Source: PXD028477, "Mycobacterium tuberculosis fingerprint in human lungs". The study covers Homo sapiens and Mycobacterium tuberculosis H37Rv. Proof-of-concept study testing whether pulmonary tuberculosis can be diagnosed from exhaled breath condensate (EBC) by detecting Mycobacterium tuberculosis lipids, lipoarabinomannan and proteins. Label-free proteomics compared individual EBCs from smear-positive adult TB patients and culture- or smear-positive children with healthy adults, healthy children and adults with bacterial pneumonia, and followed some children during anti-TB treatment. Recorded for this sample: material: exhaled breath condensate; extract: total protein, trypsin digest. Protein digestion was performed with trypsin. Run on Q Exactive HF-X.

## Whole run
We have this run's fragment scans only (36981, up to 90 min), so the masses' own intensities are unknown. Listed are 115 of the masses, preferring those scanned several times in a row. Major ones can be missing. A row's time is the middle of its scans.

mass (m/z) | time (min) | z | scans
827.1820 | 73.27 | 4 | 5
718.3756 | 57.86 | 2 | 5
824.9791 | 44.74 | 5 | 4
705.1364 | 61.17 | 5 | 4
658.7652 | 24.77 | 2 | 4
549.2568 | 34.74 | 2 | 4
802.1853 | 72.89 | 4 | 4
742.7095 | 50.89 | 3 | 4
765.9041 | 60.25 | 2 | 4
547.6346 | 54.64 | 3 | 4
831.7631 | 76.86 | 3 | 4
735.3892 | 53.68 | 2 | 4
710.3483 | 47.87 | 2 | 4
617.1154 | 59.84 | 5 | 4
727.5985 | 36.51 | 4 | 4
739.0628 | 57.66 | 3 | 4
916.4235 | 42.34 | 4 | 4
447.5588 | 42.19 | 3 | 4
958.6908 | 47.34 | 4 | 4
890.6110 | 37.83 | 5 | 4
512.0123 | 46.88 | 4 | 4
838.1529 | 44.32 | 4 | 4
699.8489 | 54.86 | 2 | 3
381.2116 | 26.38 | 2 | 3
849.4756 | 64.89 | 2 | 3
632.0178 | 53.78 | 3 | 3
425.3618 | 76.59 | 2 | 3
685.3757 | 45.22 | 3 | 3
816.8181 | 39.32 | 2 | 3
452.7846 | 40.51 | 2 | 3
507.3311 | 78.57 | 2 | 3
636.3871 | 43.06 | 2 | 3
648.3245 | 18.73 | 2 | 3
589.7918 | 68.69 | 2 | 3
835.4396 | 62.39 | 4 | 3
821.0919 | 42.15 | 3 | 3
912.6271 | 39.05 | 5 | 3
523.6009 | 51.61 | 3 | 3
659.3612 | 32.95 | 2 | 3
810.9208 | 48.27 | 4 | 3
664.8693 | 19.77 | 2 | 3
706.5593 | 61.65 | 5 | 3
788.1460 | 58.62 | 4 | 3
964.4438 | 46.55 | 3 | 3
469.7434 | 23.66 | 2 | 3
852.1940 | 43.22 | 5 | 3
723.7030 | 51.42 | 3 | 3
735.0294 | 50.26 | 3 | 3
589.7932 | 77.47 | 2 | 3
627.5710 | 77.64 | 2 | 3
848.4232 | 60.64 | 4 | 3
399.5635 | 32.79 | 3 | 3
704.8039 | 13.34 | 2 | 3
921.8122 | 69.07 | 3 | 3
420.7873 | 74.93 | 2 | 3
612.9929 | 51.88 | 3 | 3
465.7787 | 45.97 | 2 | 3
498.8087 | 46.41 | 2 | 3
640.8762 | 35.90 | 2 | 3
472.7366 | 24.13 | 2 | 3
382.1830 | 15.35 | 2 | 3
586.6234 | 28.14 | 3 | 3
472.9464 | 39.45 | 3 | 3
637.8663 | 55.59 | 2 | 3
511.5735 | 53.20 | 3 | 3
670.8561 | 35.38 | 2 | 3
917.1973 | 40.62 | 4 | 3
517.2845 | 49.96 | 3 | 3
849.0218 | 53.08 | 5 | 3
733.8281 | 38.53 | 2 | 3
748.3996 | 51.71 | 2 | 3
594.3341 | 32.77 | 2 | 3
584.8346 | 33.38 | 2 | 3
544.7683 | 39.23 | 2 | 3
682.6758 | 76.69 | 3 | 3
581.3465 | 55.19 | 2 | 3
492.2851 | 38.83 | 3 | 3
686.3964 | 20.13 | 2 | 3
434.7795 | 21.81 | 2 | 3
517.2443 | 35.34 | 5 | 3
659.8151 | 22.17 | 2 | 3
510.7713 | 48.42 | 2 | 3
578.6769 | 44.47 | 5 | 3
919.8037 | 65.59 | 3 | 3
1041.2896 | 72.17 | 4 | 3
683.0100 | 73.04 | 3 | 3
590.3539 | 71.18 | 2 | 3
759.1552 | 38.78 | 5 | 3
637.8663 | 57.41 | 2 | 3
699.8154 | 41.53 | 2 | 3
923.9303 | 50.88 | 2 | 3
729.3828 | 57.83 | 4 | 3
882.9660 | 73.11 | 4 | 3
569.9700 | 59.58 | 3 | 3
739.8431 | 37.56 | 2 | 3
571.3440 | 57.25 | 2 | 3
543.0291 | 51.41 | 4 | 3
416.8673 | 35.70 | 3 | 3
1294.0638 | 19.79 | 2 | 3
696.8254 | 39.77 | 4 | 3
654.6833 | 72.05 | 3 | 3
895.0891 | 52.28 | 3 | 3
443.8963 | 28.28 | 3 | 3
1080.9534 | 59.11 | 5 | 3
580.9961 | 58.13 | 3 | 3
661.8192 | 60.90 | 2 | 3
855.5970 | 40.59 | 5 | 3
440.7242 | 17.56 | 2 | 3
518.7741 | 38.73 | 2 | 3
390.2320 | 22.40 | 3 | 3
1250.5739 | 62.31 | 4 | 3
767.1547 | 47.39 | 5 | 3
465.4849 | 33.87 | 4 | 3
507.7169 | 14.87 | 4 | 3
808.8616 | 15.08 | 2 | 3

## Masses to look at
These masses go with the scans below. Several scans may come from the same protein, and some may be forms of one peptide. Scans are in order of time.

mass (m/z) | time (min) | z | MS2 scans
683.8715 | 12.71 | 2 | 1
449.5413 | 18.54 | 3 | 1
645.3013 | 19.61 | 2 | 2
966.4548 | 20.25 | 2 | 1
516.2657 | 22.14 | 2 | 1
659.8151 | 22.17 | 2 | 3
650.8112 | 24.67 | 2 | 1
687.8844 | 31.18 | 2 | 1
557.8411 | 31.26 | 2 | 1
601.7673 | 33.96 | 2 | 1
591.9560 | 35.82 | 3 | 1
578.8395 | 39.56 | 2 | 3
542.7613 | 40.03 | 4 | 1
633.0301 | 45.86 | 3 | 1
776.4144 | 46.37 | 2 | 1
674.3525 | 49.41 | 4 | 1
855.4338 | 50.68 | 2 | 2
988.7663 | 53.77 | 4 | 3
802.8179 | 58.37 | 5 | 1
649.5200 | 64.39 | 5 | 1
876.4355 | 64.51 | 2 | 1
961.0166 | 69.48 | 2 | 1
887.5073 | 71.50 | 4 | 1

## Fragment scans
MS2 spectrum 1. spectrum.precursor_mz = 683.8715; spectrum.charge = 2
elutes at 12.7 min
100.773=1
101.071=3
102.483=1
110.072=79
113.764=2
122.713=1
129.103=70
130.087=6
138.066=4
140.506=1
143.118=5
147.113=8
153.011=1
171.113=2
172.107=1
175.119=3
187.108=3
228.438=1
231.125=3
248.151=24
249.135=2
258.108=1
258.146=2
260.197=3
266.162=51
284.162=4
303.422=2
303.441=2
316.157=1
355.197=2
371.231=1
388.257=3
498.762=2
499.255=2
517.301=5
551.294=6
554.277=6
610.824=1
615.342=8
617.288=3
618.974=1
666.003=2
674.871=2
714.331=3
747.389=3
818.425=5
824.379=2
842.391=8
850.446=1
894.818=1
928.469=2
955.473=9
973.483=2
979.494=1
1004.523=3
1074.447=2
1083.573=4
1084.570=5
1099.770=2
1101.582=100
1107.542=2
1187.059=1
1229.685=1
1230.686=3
Putative peptide: HKPK[Carboxymethyl]ATEEQLK
Confidence in the match: 75%
Alternatives: none of these [25%]
Fragment assignments: 101.071: imm(Q); 110.072: imm(H); 129.103: y_1-H2O; 130.087: y_1-NH3; 147.113: y_1; 248.151: b_2-H2O; 249.135: b_2-NH3; 258.108: int(EQ); 258.146: int(K[Carboxymethyl]A); 260.197: y_2; 266.162: b_2; 284.162: int(PK[Carboxymethyl]); 355.197: int(PK[Carboxymethyl]A); 371.231: y_3-NH3; 388.257: y_3; 517.301: y_4; 551.294: y_9++; 554.277: b_9++; 610.824: b_10++; 615.342: y_10++; 674.871: p-H2O++; 714.331: int(PK[Carboxymethyl]ATEE); 747.389: y_6; 818.425: y_7; 850.446: b_7; 979.494: b_8; 1004.523: y_8; 1083.573: y_9-H2O; 1084.570: y_9-NH3; 1101.582: y_9; 1107.542: b_9; 1229.685: y_10

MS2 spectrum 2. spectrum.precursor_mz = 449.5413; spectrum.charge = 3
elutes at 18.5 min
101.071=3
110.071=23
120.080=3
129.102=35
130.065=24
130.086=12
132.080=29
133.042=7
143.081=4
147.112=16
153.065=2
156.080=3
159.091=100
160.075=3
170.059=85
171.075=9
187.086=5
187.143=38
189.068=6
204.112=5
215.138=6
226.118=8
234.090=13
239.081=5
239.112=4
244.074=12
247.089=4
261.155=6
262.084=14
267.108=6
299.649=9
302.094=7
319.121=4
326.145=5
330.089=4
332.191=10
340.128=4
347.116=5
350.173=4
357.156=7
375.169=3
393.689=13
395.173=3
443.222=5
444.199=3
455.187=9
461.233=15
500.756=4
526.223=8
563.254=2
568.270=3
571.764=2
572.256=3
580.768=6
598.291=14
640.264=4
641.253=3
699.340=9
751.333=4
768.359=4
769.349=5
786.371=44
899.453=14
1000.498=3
Putative peptide: WC[Carbamidomethyl]TISTHEANK
Confidence in the match: 99%
Alternatives: -
Fragment assignments: 110.071: imm(H); 129.102: y_1-H2O; 130.086: y_1-NH3; 133.042: imm(C(cam)); 147.112: y_1; 159.091: imm(W); 187.143: int(TI-CO); 215.138: int(TI); 234.090: int(C[Carbamidomethyl]T-CO); 239.112: int(TH); 244.074: int(C[Carbamidomethyl]T-H2O); 261.155: y_2; 262.084: int(C[Carbamidomethyl]T); 267.108: int(HE); 299.649: y_5++; 319.121: a_2; 326.145: int(STH); 332.191: y_3; 347.116: b_2; 350.173: y_6++; 357.156: int(C[Carbamidomethyl]TI-H2O); 375.169: int(C[Carbamidomethyl]TI); 393.689: y_7++; 443.222: y_4-H2O; 455.187: int(STHE); 461.233: y_4; 500.756: y_9++; 571.764: y_10-H2O++; 572.256: y_10-NH3++; 580.768: y_10++; 598.291: y_5; 699.340: y_6; 768.359: y_7-H2O; 769.349: y_7-NH3; 786.371: y_7; 899.453: y_8; 1000.498: y_9

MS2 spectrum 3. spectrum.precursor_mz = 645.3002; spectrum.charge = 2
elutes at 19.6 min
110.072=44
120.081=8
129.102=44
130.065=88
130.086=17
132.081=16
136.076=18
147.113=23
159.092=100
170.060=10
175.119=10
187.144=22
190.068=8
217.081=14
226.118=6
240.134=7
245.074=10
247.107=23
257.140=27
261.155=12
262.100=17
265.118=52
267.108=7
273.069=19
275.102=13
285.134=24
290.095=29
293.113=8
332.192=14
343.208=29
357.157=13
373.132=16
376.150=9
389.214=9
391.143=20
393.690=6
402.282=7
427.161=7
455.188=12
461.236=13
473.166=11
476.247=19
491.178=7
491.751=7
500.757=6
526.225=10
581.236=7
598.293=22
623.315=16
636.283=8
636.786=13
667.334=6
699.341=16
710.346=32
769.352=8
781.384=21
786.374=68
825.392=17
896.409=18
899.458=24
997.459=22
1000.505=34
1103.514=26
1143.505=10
Compared with scan 2, this peptide measures about 57.02 Da lighter. The peaks in common include scan 2's y_4, y_5, y_6, y_7, y_7++, y_8, y_9 and y_9++. Moved by the same mass: that scan's b_2 to 290.095.
Putative peptide: WCTISTHEANK
Confidence in the match: 99%
Alternatives: -
Fragment assignments: 110.072: imm(H); 129.102: y_1-H2O; 130.086: y_1-NH3; 147.113: y_1; 159.092: imm(W); 261.155: y_2; 262.100: a_2; 267.108: int(HE); 290.095: b_2; 332.192: y_3; 373.132: b_3-H2O; 391.143: b_3; 393.690: y_7++; 455.188: int(STHE); 461.236: y_4; 491.751: y_9-H2O++; 500.757: y_9++; 598.293: y_5; 636.786: p-NH3++; 699.341: y_6; 769.352: y_7-NH3; 786.374: y_7; 899.458: y_8; 1000.505: y_9; 1103.514: y_10

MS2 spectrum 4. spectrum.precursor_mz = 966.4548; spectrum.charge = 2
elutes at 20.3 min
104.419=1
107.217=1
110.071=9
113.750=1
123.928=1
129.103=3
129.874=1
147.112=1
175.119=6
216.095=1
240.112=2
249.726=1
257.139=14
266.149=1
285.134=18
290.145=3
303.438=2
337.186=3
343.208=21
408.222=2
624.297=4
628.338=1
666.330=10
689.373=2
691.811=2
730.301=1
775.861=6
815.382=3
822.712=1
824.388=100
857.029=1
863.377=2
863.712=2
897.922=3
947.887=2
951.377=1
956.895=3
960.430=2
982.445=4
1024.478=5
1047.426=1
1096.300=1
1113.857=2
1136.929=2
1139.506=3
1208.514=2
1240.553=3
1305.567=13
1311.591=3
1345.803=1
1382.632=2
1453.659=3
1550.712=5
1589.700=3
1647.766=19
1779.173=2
Putative peptide: HFPPAAATDTAADAHDPAR
Confidence in the match: 99%
Alternatives: -
Fragment assignments: 110.071: imm(H); 175.119: y_1; 257.139: a_2; 266.149: int(PPA); 285.134: b_2; 337.186: int(PPAA); 343.208: y_3; 408.222: int(PPAAA); 666.330: y_6; 691.811: y_14++; 775.861: y_16++; 815.382: y_17-H2O++; 824.388: y_17++; 897.922: y_18++; 1024.478: y_10; 1139.506: y_11; 1240.553: y_12; 1311.591: y_13; 1382.632: y_14; 1453.659: y_15; 1550.712: y_16; 1589.700: b_16; 1647.766: y_17

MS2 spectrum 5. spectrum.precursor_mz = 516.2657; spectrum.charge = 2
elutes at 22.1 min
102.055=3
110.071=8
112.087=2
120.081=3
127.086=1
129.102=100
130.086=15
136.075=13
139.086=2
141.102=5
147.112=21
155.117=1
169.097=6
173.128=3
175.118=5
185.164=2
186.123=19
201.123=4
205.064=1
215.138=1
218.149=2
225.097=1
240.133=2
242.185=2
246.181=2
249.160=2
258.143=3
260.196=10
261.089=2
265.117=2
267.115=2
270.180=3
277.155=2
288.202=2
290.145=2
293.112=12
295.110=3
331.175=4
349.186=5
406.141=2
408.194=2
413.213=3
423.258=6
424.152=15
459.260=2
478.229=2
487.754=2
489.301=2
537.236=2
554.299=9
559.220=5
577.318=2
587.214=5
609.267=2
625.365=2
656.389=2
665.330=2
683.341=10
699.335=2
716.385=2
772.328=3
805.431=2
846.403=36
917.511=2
Putative peptide: GKYEMYLK
Confidence in the match: 99%
Alternatives: -
Fragment assignments: 102.055: imm(E); 129.102: y_1-H2O; 130.086: y_1-NH3; 136.075: imm(Y); 147.112: y_1; 169.097: b_2-NH3; 186.123: b_2; 242.185: y_2-H2O; 249.160: int(YL-CO); 260.196: y_2; 261.089: int(EM); 265.117: int(YE-CO); 267.115: int(MY-CO); 277.155: int(YL); 293.112: int(YE); 295.110: int(MY); 331.175: b_3-H2O; 349.186: b_3; 406.141: int(YEM-H2O); 408.194: int(MYL); 423.258: y_3; 424.152: int(YEM); 478.229: b_4; 487.754: y_7++; 537.236: int(EMYL); 554.299: y_4; 587.214: int(YEMY); 609.267: b_5; 665.330: y_5-H2O; 683.341: y_5; 772.328: b_6; 846.403: y_6

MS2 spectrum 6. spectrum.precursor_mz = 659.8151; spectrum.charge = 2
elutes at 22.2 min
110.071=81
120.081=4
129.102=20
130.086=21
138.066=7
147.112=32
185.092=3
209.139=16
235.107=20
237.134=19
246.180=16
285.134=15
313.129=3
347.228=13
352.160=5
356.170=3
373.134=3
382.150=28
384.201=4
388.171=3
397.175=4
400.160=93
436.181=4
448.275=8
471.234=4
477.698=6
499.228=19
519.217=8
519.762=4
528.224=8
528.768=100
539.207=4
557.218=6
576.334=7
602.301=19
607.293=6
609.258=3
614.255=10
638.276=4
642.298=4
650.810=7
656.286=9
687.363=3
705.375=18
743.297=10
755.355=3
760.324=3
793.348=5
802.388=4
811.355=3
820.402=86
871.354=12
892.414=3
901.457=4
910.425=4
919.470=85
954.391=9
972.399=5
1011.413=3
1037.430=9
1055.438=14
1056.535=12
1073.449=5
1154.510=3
Putative peptide: DFHVDEQTTVK
Confidence in the match: 99%
Alternatives: -
Fragment assignments: 110.071: imm(H); 120.081: imm(F); 129.102: y_1-H2O; 130.086: y_1-NH3; 147.112: y_1; 209.139: int(HV-CO); 235.107: a_2; 237.134: int(HV); 246.180: y_2; 285.134: int(FH); 347.228: y_3; 352.160: int(HVD); 373.134: int(DEQ); 382.150: b_3-H2O; 384.201: int(FHV); 400.160: b_3; 436.181: b_7++; 448.275: y_4; 471.234: a_4; 477.698: b_8-H2O++; 499.228: b_4; 519.762: y_9-H2O++; 528.224: b_9-H2O++; 528.768: y_9++; 576.334: y_5; 602.301: y_10++; 614.255: b_5; 650.810: p-H2O++; 687.363: y_6-H2O; 705.375: y_6; 743.297: b_6; 802.388: y_7-H2O; 820.402: y_7; 871.354: b_7; 901.457: y_8-H2O; 919.470: y_8; 954.391: b_8-H2O; 972.399: b_8; 1055.438: b_9-H2O; 1056.535: y_9; 1073.449: b_9; 1154.510: b_10-H2O

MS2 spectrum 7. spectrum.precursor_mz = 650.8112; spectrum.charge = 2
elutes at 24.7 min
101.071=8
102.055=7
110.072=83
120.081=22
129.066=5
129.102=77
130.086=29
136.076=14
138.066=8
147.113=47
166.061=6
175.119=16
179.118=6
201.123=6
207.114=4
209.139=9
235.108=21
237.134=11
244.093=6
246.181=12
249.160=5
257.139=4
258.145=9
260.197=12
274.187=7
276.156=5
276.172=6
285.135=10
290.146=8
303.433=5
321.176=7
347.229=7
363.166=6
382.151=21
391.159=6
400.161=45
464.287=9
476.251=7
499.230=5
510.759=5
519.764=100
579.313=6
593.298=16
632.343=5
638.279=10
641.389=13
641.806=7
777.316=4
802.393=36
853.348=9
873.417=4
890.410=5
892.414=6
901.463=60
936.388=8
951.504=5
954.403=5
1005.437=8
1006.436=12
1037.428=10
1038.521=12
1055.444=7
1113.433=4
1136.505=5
Against scan 6, this peptide measures about 18.01 Da lighter. Recurring here: scan 6's b_3, b_4, y_1, y_2 and y_3. Shifted by that mass: that scan's b_7 to 853.348, b_8 to 954.403, b_9 to 1055.444, y_7 to 802.393, y_8 to 901.463.
Putative peptide: DFHVD[Dehydrated]EQTTVK
Confidence in the match: 55%
Alternatives: DFHVDE[Dehydrated]QTTVK [25%]; DFHVDEQT[Dehydrated]TVK [10%]
Fragment assignments, taking the likeliest candidate: 101.071: imm(Q); 102.055: imm(E); 110.072: imm(H); 120.081: imm(F); 129.102: y_1-H2O; 130.086: y_1-NH3; 147.113: y_1; 201.123: int(TV); 209.139: int(HV-CO); 235.108: a_2; 237.134: int(HV); 246.181: y_2; 257.139: int(FH-CO); 285.135: int(FH); 347.229: y_3; 382.151: b_3-H2O; 400.161: b_3; 499.230: b_4; 510.759: y_9-H2O++; 519.764: y_9++; 593.298: y_10++; 641.806: p-H2O++; 802.393: y_7; 853.348: b_7; 901.463: y_8; 936.388: b_8-H2O; 954.403: b_8; 1037.428: b_9-H2O; 1038.521: y_9; 1055.444: b_9; 1136.505: b_10-H2O

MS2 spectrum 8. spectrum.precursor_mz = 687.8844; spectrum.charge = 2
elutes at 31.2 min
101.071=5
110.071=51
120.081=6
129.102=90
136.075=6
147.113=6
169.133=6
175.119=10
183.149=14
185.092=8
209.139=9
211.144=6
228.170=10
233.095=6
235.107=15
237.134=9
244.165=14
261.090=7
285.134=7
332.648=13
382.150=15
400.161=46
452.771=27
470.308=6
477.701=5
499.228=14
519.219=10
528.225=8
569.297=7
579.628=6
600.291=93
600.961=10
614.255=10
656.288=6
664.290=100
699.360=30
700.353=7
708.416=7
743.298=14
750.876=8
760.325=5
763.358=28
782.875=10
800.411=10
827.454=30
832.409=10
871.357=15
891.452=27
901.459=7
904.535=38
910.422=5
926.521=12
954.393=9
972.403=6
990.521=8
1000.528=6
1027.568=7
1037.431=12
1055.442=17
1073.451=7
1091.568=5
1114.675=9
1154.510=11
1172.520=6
Putative peptide: EMPLPVTHPVVR
Confidence in the match: 50%
Alternatives: none of these [50%]
Fragment assignments: 110.071: imm(H); 175.119: y_1; 233.095: a_2; 261.090: b_2; 452.771: y_8++; 470.308: y_4; 708.416: y_6; 904.535: y_8; 1114.675: y_10

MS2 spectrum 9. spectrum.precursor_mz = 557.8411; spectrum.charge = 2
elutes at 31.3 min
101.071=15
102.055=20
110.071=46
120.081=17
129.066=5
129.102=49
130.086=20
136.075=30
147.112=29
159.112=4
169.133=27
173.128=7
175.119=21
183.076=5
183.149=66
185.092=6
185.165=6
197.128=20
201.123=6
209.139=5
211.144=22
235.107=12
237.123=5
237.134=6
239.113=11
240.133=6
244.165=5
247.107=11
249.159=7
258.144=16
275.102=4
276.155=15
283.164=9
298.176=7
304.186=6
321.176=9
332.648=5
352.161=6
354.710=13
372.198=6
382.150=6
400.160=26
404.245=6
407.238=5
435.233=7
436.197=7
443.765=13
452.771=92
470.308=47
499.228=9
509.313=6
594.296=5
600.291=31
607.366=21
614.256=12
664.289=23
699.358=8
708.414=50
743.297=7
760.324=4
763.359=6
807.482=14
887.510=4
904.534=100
Putative peptide: PLPVTHPVVR
Confidence in the match: 99%
Alternatives: -
Fragment assignments: 110.071: imm(H); 169.133: int(PV-CO); 173.128: int(VT-CO); 175.119: y_1; 183.149: a_2; 197.128: int(PV); 201.123: int(VT); 211.144: b_2; 239.113: int(TH); 298.176: int(PVT); 304.186: y_5++; 354.710: y_6++; 404.245: y_7++; 435.233: int(PVTH); 443.765: y_8-H2O++; 452.771: y_8++; 470.308: y_4; 509.313: y_9++; 607.366: y_5; 708.414: y_6; 807.482: y_7; 887.510: y_8-NH3; 904.534: y_8

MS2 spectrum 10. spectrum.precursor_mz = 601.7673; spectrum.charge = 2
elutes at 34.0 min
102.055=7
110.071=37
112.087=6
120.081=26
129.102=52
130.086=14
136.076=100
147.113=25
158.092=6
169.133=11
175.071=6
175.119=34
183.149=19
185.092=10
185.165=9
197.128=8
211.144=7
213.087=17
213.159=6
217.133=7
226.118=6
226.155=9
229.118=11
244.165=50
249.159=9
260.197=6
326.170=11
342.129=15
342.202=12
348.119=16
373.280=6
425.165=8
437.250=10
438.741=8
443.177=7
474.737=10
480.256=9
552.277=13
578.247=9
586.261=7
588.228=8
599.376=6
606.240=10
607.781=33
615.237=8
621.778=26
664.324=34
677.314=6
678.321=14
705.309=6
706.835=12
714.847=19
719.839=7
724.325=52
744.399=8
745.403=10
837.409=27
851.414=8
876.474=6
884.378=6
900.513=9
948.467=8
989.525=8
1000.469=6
Putative peptide: DSYLGDDYVR
Confidence in the match: 99%
Alternatives: -
Fragment assignments: 112.087: imm(R-NH3); 136.076: imm(Y); 158.092: y_1-NH3; 175.071: a_2; 175.119: y_1; 348.119: b_3-H2O; 437.250: y_3; 552.277: y_4; 724.325: y_6; 837.409: y_7; 1000.469: y_8

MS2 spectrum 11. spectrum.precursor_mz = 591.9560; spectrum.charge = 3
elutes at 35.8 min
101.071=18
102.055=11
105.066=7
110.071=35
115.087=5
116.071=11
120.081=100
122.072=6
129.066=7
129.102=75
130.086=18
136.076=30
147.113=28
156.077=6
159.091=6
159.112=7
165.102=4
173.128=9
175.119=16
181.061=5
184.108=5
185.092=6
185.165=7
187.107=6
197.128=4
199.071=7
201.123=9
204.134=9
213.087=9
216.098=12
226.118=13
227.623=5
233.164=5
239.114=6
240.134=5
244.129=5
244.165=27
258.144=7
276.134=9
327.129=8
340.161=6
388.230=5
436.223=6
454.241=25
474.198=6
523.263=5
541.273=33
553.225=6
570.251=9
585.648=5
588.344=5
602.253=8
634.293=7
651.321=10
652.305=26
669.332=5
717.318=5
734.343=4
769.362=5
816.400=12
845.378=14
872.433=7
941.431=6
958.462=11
Putative peptide: DKPDNFQLFQSPH[Oxidation]GK
Confidence in the match: 45%
Alternatives: DKPDNFQLFQSP[Oxidation]HGK [25%]; none of these [30%]
Fragment assignments, taking the likeliest candidate: 101.071: imm(Q); 110.071: imm(H); 120.081: imm(F); 129.102: y_1-H2O; 130.086: y_1-NH3; 147.113: y_1; 185.092: int(SP); 187.107: y_2-NH3; 204.134: y_2; 213.087: int(PD); 216.098: int(QS); 226.118: b_2-H2O; 227.623: y_4++; 244.129: b_2; 276.134: int(FQ); 327.129: int(PDN); 340.161: y_3-NH3; 454.241: y_4; 474.198: int(PDNF); 523.263: y_5-H2O; 541.273: y_5; 553.225: b_5-NH3; 570.251: b_5; 602.253: int(PDNFQ); 651.321: y_6-H2O; 652.305: y_6-NH3; 669.332: y_6; 717.318: b_6; 816.400: y_7; 845.378: b_7; 941.431: b_8-NH3; 958.462: b_8

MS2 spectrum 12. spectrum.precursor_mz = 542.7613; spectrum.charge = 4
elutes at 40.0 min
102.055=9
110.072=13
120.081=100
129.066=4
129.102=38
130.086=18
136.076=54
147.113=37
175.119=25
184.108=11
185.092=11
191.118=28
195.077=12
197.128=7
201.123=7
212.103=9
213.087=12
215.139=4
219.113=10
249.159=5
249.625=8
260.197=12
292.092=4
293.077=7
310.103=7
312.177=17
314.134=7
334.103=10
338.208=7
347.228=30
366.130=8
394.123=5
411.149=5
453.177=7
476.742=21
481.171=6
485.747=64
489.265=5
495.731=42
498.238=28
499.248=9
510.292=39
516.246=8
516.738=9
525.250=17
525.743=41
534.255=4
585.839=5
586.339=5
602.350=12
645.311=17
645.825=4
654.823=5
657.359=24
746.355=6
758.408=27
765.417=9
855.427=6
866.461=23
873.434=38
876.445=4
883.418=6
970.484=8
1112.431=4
Putative peptide: [Gln->pyro-Glu]-QLLYKHFDGSYSTFGEHR
Confidence in the match: 90%
Alternatives: -
Fragment assignments: 102.055: imm(E); 110.072: imm(H); 120.081: imm(F); 136.076: imm(Y); 175.119: y_1; 197.128: a_2; 249.625: y_4++; 312.177: y_2; 338.208: b_3; 498.238: y_4; 645.311: y_5; 746.355: y_6

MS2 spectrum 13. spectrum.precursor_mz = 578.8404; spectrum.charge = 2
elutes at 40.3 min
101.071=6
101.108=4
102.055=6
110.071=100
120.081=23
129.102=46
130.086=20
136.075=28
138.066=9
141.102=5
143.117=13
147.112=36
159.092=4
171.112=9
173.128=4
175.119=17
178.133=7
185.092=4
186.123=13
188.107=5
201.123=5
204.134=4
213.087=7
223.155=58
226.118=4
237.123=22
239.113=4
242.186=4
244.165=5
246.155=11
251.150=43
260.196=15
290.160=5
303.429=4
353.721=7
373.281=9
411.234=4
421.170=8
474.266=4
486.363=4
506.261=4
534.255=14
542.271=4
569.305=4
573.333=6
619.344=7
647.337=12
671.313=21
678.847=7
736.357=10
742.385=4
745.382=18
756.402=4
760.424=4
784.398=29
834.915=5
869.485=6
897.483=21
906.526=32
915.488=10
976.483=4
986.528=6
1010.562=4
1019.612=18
Putative peptide: HLGAYELLLK
Confidence in the match: 99%
Alternatives: -
Fragment assignments: 101.108: imm(K); 102.055: imm(E); 110.071: imm(H); 129.102: y_1-H2O; 130.086: y_1-NH3; 136.075: imm(Y); 143.117: int(LG-CO); 147.112: y_1; 171.112: int(LG); 223.155: a_2; 242.186: y_2-H2O; 251.150: b_2; 260.196: y_2; 290.160: b_3-H2O; 373.281: y_3; 421.170: int(GAYE); 486.363: y_4; 542.271: b_5; 671.313: b_6; 756.402: a_7; 784.398: b_7; 869.485: a_8; 897.483: b_8; 906.526: y_8; 1010.562: b_9; 1019.612: y_9

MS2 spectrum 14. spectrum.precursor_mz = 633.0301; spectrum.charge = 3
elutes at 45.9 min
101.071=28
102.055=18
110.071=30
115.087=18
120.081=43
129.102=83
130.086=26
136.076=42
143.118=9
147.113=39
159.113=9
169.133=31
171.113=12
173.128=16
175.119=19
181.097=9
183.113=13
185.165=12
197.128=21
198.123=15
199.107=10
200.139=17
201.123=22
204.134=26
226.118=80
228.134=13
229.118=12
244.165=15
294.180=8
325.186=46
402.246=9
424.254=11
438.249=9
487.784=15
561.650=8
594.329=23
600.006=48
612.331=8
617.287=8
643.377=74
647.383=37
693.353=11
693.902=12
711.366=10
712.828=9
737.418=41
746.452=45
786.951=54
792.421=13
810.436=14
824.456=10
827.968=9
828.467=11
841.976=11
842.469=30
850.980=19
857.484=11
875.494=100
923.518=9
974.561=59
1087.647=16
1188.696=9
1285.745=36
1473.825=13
Putative peptide: VPQVSTPTLVEVSRSLGK
Confidence in the match: 99%
Alternatives: -
Fragment assignments: 101.071: imm(Q); 102.055: imm(E); 129.102: y_1-H2O; 130.086: y_1-NH3; 143.118: int(LG-CO); 147.113: y_1; 159.113: y_3++; 169.133: a_2; 171.113: int(LG); 173.128: int(SL-CO); 181.097: int(TP-H2O); 183.113: int(SL-H2O); 197.128: b_2; 198.123: int(PQ-CO); 199.107: int(TP); 200.139: int(QV-CO); 201.123: int(SL); 204.134: y_2; 226.118: int(PQ); 228.134: int(QV); 229.118: int(VE); 325.186: b_3; 424.254: b_4; 438.249: y_8++; 487.784: y_9++; 594.329: b_6-H2O; 600.006: y_17+++; 612.331: b_6; 643.377: y_12++; 647.383: y_6; 693.902: y_13++; 737.418: y_14++; 746.452: y_7; 786.951: y_15++; 792.421: b_8-H2O; 810.436: b_8; 841.976: y_16-H2O++; 842.469: y_16-NH3++; 850.980: y_16++; 857.484: y_8-H2O; 875.494: y_8; 923.518: b_9; 974.561: y_9; 1087.647: y_10; 1188.696: y_11; 1285.745: y_12; 1473.825: y_14

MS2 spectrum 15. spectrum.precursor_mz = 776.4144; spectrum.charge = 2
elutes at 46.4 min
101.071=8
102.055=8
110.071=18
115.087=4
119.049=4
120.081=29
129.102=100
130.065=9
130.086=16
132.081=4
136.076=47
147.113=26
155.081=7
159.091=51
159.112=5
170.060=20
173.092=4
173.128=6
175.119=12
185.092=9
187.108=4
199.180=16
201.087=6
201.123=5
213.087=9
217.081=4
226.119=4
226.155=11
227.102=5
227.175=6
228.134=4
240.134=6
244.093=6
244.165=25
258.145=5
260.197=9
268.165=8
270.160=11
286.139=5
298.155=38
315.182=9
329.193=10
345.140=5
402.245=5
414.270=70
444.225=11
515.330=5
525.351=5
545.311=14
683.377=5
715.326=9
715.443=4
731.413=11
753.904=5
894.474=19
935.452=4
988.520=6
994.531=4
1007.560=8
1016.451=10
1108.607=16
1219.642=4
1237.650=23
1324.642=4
Putative peptide: WKETLYSVMPGLK
Confidence in the match: 99%
Alternatives: -
Fragment assignments: 102.055: imm(E); 129.102: y_1-H2O; 130.086: y_1-NH3; 136.076: imm(Y); 147.113: y_1; 155.081: int(PG); 159.091: imm(W); 159.112: int(SV-CO); 187.108: int(SV); 240.134: int(KE-H2O); 258.145: int(KE); 260.197: y_2; 268.165: int(PGL); 298.155: b_2-NH3; 315.182: b_2; 414.270: y_4; 444.225: b_3; 545.311: y_5; 683.377: y_12++; 731.413: y_7; 894.474: y_8; 1007.560: y_9; 1108.607: y_10; 1219.642: y_11-H2O; 1237.650: y_11

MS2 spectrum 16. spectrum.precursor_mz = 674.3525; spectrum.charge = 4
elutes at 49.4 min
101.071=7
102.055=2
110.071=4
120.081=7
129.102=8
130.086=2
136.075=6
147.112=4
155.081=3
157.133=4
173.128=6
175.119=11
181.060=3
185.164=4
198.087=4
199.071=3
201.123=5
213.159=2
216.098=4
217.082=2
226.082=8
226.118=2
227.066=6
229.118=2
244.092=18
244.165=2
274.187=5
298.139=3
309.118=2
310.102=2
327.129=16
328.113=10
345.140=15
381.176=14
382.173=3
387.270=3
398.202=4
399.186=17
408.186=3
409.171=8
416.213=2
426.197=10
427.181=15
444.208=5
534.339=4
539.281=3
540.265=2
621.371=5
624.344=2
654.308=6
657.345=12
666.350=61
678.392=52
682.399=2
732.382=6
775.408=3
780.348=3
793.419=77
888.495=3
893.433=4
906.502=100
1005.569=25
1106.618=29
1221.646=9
Putative peptide: AVEHLDDLPGALSELSDLHAHK[Carboxymethyl]LR
Confidence in the match: 35%
Alternatives: none of these [65%]
Fragment assignments: 102.055: imm(E); 110.071: imm(H); 175.119: y_1; 624.344: y_10++; 682.399: y_5; 732.382: y_12++; 780.348: b_7; 893.433: b_8

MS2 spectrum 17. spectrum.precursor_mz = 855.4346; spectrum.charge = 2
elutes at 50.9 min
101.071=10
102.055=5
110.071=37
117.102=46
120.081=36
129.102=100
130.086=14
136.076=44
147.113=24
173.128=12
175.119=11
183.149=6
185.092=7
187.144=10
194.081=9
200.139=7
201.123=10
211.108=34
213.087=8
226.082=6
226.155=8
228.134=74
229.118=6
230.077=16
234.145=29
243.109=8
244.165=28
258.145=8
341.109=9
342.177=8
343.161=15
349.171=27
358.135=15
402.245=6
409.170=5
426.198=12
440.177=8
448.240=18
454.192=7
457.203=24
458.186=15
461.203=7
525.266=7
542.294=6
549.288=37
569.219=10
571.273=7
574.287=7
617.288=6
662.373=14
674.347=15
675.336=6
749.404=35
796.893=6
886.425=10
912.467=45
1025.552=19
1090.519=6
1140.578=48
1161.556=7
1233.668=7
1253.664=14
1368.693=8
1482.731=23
Putative peptide: VQNDIDIYSLTVDSK
Confidence in the match: 99%
Alternatives: -
Fragment assignments: 101.071: imm(Q); 129.102: y_1-H2O; 130.086: y_1-NH3; 136.076: imm(Y); 147.113: y_1; 173.128: int(SL-CO); 200.139: a_2; 201.123: int(SL); 211.108: b_2-NH3; 228.134: b_2; 229.118: int(DI); 230.077: int(ND); 234.145: y_2; 243.109: int(QN); 342.177: b_3; 343.161: int(NDI); 349.171: y_3; 358.135: int(QND); 440.177: b_4-NH3; 448.240: y_4; 457.203: b_4; 458.186: int(NDID); 549.288: y_5; 662.373: y_6; 749.404: y_7; 796.893: y_14-H2O++; 912.467: y_8; 1025.552: y_9; 1140.578: y_10; 1253.664: y_11; 1368.693: y_12; 1482.731: y_13

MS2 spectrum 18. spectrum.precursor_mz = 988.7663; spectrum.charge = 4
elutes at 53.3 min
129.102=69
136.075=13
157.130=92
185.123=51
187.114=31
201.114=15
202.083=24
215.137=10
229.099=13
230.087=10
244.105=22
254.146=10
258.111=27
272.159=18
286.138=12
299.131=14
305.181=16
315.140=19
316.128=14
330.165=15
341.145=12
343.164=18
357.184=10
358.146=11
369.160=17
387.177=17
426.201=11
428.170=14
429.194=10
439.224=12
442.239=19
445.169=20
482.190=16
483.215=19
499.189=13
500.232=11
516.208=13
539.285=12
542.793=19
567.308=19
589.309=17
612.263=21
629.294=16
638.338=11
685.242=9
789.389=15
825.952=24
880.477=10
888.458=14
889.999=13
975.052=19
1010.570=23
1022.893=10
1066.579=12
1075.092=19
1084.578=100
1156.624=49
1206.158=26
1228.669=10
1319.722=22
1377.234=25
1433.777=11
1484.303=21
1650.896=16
Putative peptide: AISNNEADAVTLDGGLVYEAGLKPNNLKPVVAEFHGTK
Confidence in the match: 99%
Alternatives: -
Fragment assignments: 129.102: y_1-H2O; 136.075: imm(Y); 202.083: int(SN); 215.137: int(TL); 272.159: b_3; 286.138: int(DAV); 305.181: y_3; 330.165: int(TLD); 343.164: int(LDGG); 442.239: y_4; 445.169: int(SNNE); 483.215: b_5-NH3; 542.793: y_10++; 589.309: y_5; 612.263: b_6-NH3; 629.294: b_6; 789.389: y_7; 825.952: y_15++; 888.458: y_8; 889.999: y_16++; 975.052: y_18++; 1010.570: y_19++; 1022.893: y_29+++; 1075.092: y_20++; 1084.578: y_10; 1156.624: y_21++; 1206.158: y_22++; 1319.722: y_25++; 1377.234: y_26++; 1433.777: y_27++; 1484.303: y_28++; 1650.896: y_15

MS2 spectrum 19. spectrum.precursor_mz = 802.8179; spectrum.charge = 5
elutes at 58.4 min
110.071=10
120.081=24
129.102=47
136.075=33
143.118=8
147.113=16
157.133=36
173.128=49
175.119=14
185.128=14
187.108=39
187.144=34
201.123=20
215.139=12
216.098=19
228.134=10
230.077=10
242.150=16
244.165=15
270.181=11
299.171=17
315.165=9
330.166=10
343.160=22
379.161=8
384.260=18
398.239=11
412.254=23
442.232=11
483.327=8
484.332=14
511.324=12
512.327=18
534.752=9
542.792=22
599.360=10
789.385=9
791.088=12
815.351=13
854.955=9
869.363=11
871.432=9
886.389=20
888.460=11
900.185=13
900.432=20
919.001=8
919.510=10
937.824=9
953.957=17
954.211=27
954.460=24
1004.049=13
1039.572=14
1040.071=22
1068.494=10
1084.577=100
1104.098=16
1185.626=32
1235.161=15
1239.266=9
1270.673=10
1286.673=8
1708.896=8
Putative peptide: AISNNEADAVTLDGGLVYEAGLKPNNLK[Carboxymethyl]PVVAEFHGTK
Confidence in the match: 40%
Alternatives: none of these [60%]
Fragment assignments: 110.071: imm(H); 120.081: imm(F); 129.102: y_1-H2O; 136.075: imm(Y); 147.113: y_1; 157.133: a_2; 173.128: int(IS-CO); 185.128: b_2; 187.144: int(TL-CO); 201.123: int(IS); 215.139: int(TL); 228.134: int(NL); 230.077: int(DGG); 242.150: int(AGL); 244.165: a_3; 270.181: int(GLV); 315.165: int(ISN); 330.166: int(TLD); 343.160: int(LDGG); 542.792: y_10++; 789.385: y_7; 815.351: b_8; 854.955: y_15++; 869.363: b_9-NH3; 871.432: y_8-NH3; 886.389: b_9; 888.460: y_8; 919.001: y_16++; 919.510: y_16++ M+1; 937.824: y_26+++; 1004.049: y_18++; 1039.572: y_19++; 1040.071: y_19++ M+1; 1068.494: b_11-H2O; 1084.577: y_10; 1104.098: y_20++; 1185.626: y_21++; 1235.161: y_22++; 1270.673: y_11; 1708.896: y_15

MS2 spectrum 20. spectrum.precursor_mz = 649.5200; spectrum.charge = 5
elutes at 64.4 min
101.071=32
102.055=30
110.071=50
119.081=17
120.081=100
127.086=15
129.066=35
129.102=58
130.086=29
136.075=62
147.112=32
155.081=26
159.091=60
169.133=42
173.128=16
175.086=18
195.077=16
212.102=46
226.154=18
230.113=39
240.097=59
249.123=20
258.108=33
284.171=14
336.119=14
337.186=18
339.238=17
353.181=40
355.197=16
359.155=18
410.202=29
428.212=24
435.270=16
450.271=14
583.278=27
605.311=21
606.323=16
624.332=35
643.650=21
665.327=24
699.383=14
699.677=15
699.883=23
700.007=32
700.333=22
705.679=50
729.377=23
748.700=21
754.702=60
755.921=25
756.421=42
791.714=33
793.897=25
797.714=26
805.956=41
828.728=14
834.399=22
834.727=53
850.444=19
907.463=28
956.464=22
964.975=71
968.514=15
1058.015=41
Putative peptide: EQLGPVTQEFWDNLEKETASLRQEMHK
Confidence in the match: 99%
Alternatives: -
Fragment assignments: 101.071: imm(Q); 102.055: a_1; 110.071: imm(H); 120.081: imm(F); 127.086: int(GP-CO); 129.102: y_1-H2O; 130.086: y_1-NH3; 147.112: y_1; 155.081: int(GP); 159.091: imm(W); 230.113: a_2; 240.097: b_2-H2O; 258.108: b_2; 284.171: y_2; 353.181: b_3-H2O; 355.197: int(GPVT); 359.155: int(TQE); 410.202: b_4-H2O; 428.212: b_4; 605.311: y_15+++; 606.323: b_6-H2O; 624.332: b_6; 643.650: y_16+++; 665.327: y_11++; 705.679: y_17+++; 729.377: y_12++; 754.702: y_18+++; 793.897: y_13++; 797.714: y_19+++; 850.444: y_14++; 907.463: y_15++; 956.464: y_16-NH3++; 964.975: y_16++; 1058.015: y_17++

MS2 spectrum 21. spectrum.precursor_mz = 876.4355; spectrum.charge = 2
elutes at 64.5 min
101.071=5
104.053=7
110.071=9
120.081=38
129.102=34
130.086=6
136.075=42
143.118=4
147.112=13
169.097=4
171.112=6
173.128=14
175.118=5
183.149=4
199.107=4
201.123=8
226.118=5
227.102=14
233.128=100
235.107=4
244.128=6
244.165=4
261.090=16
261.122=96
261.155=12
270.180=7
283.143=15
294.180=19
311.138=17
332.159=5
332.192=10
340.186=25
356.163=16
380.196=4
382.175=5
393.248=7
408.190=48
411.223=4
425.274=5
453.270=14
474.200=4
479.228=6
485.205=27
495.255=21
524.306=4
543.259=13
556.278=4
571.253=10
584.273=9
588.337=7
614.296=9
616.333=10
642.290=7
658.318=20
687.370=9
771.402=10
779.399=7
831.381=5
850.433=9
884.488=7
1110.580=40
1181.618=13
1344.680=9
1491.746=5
Putative peptide: PYFYAPELLYYANK
Confidence in the match: 99%
Alternatives: -
Fragment assignments: 120.081: imm(F); 129.102: y_1-H2O; 130.086: y_1-NH3; 136.075: imm(Y); 147.112: y_1; 169.097: int(AP); 199.107: int(PE-CO); 227.102: int(PE); 233.128: a_2; 235.107: int(YA); 244.128: y_2-NH3; 261.122: b_2; 261.155: y_2; 283.143: int(YF-CO); 311.138: int(YF); 332.159: int(YAP); 332.192: y_3; 340.186: int(PEL); 380.196: a_3; 382.175: int(FYA); 408.190: b_3; 411.223: int(APEL); 453.270: int(PELL); 474.200: int(YFY); 479.228: int(FYAP); 495.255: y_4; 543.259: a_4; 571.253: b_4; 614.296: a_5; 616.333: int(PELLY); 642.290: b_5; 658.318: y_5; 771.402: y_6; 779.399: int(PELLYY); 884.488: y_7; 1110.580: y_9; 1181.618: y_10; 1344.680: y_11

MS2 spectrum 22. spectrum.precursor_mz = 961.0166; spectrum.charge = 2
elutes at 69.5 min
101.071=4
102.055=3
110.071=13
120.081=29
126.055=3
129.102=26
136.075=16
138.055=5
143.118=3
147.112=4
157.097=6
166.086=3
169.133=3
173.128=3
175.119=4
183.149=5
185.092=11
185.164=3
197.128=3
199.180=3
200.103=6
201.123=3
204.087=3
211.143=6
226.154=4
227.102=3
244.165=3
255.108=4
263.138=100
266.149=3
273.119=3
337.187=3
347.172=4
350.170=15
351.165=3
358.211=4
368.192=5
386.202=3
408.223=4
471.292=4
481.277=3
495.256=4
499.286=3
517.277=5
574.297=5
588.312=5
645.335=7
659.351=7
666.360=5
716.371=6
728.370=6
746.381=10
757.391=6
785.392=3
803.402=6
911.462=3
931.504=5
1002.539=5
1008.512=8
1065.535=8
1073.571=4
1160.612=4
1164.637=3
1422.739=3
Putative peptide: LLNGTPLFGPPGPPAAASPF
Confidence in the match: 90%
Alternatives: -
Fragment assignments: 120.081: imm(F); 157.097: int(SP-CO); 166.086: y_1; 183.149: int(PL-CO); 185.092: int(SP); 199.180: a_2; 211.143: int(PL); 255.108: int(NGT-H2O); 263.138: y_2; 266.149: int(PPA); 273.119: int(NGT); 337.187: int(PPAA); 350.170: y_3; 358.211: int(PLF); 386.202: int(LNGT); 408.223: int(PPAAA); 471.292: a_5; 481.277: b_5-H2O; 495.256: int(PPAAAS); 499.286: b_5; 517.277: int(PPGPPA); 757.391: y_8; 911.462: y_10; 1008.512: y_11; 1065.535: y_12; 1164.637: b_12; 1422.739: y_15

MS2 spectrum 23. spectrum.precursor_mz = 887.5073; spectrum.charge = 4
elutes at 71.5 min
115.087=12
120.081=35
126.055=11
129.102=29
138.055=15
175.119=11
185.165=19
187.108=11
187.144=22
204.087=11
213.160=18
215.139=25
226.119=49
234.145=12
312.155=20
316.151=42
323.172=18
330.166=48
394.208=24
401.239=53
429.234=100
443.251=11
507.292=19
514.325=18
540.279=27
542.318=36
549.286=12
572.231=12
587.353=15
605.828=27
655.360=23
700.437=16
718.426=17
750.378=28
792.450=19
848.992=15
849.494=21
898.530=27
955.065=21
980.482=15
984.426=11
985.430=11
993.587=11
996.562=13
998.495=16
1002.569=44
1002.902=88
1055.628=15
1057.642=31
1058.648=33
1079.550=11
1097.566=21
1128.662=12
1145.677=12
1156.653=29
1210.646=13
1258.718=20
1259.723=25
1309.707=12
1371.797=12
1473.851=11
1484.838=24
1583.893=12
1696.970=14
Putative peptide: ITDVIPPQAINEFTVLVLVNTIYFKGLWKSK
Confidence in the match: 90%
Alternatives: -
Fragment assignments: 120.081: imm(F); 129.102: y_1-H2O; 187.144: a_2; 215.139: b_2; 234.145: y_2; 312.155: b_3-H2O; 316.151: int(TDV); 323.172: int(PPQ); 330.166: b_3; 394.208: int(PPQA); 401.239: a_4; 429.234: b_4; 507.292: int(PPQAI); 514.325: a_5; 542.318: b_5; 718.426: y_6; 792.450: y_13++; 848.992: y_14++; 849.494: y_14++ M+1; 898.530: y_15++; 955.065: y_16++; 993.587: y_8; 1002.569: y_26+++; 1002.902: y_26+++ M+1; 1128.662: y_19++; 1156.653: y_9; 1484.838: y_12; 1583.893: y_13; 1696.970: y_14
Apparently also in the isolation window: ADGEQAPESVPQPAGPEALEVTLNSPFLLAVLER [z=4] - 175.119: y_1; 572.231: b_6; 587.353: y_5; 700.437: y_6; 984.426: b_10; 1057.642: y_9; 1258.718: y_11; 1371.797: y_12

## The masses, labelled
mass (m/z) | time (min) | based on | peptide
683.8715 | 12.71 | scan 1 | HKPK[Carboxymethyl]ATEEQLK (uncertain)
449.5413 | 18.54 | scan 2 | WC[Carbamidomethyl]TISTHEANK
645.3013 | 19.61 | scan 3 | WCTISTHEANK
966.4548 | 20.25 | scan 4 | HFPPAAATDTAADAHDPAR
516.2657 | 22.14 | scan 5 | GKYEMYLK
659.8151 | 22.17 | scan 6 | DFHVDEQTTVK
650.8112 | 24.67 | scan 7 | DFHVD[Dehydrated]EQTTVK (site uncertain)
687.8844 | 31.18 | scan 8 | EMPLPVTHPVVR (uncertain)
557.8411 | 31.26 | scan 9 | PLPVTHPVVR
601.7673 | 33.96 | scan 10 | DSYLGDDYVR
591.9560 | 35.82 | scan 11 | DKPDNFQLFQSPH[Oxidation]GK (only a guess)
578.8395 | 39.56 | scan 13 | HLGAYELLLK
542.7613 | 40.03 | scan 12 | [Gln->pyro-Glu]-QLLYKHFDGSYSTFGEHR
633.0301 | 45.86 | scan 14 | VPQVSTPTLVEVSRSLGK
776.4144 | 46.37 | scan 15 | WKETLYSVMPGLK
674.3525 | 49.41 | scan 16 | AVEHLDDLPGALSELSDLHAHK[Carboxymethyl]LR (only a guess)
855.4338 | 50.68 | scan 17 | VQNDIDIYSLTVDSK
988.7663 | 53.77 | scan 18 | AISNNEADAVTLDGGLVYEAGLKPNNLKPVVAEFHGTK
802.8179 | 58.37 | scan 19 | AISNNEADAVTLDGGLVYEAGLKPNNLK[Carboxymethyl]PVVAEFHGTK (only a guess)
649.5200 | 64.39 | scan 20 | EQLGPVTQEFWDNLEKETASLRQEMHK
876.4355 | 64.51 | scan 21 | PYFYAPELLYYANK
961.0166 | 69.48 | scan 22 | LLNGTPLFGPPGPPAAASPF
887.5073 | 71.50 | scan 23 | ITDVIPPQAINEFTVLVLVNTIYFKGLWKSK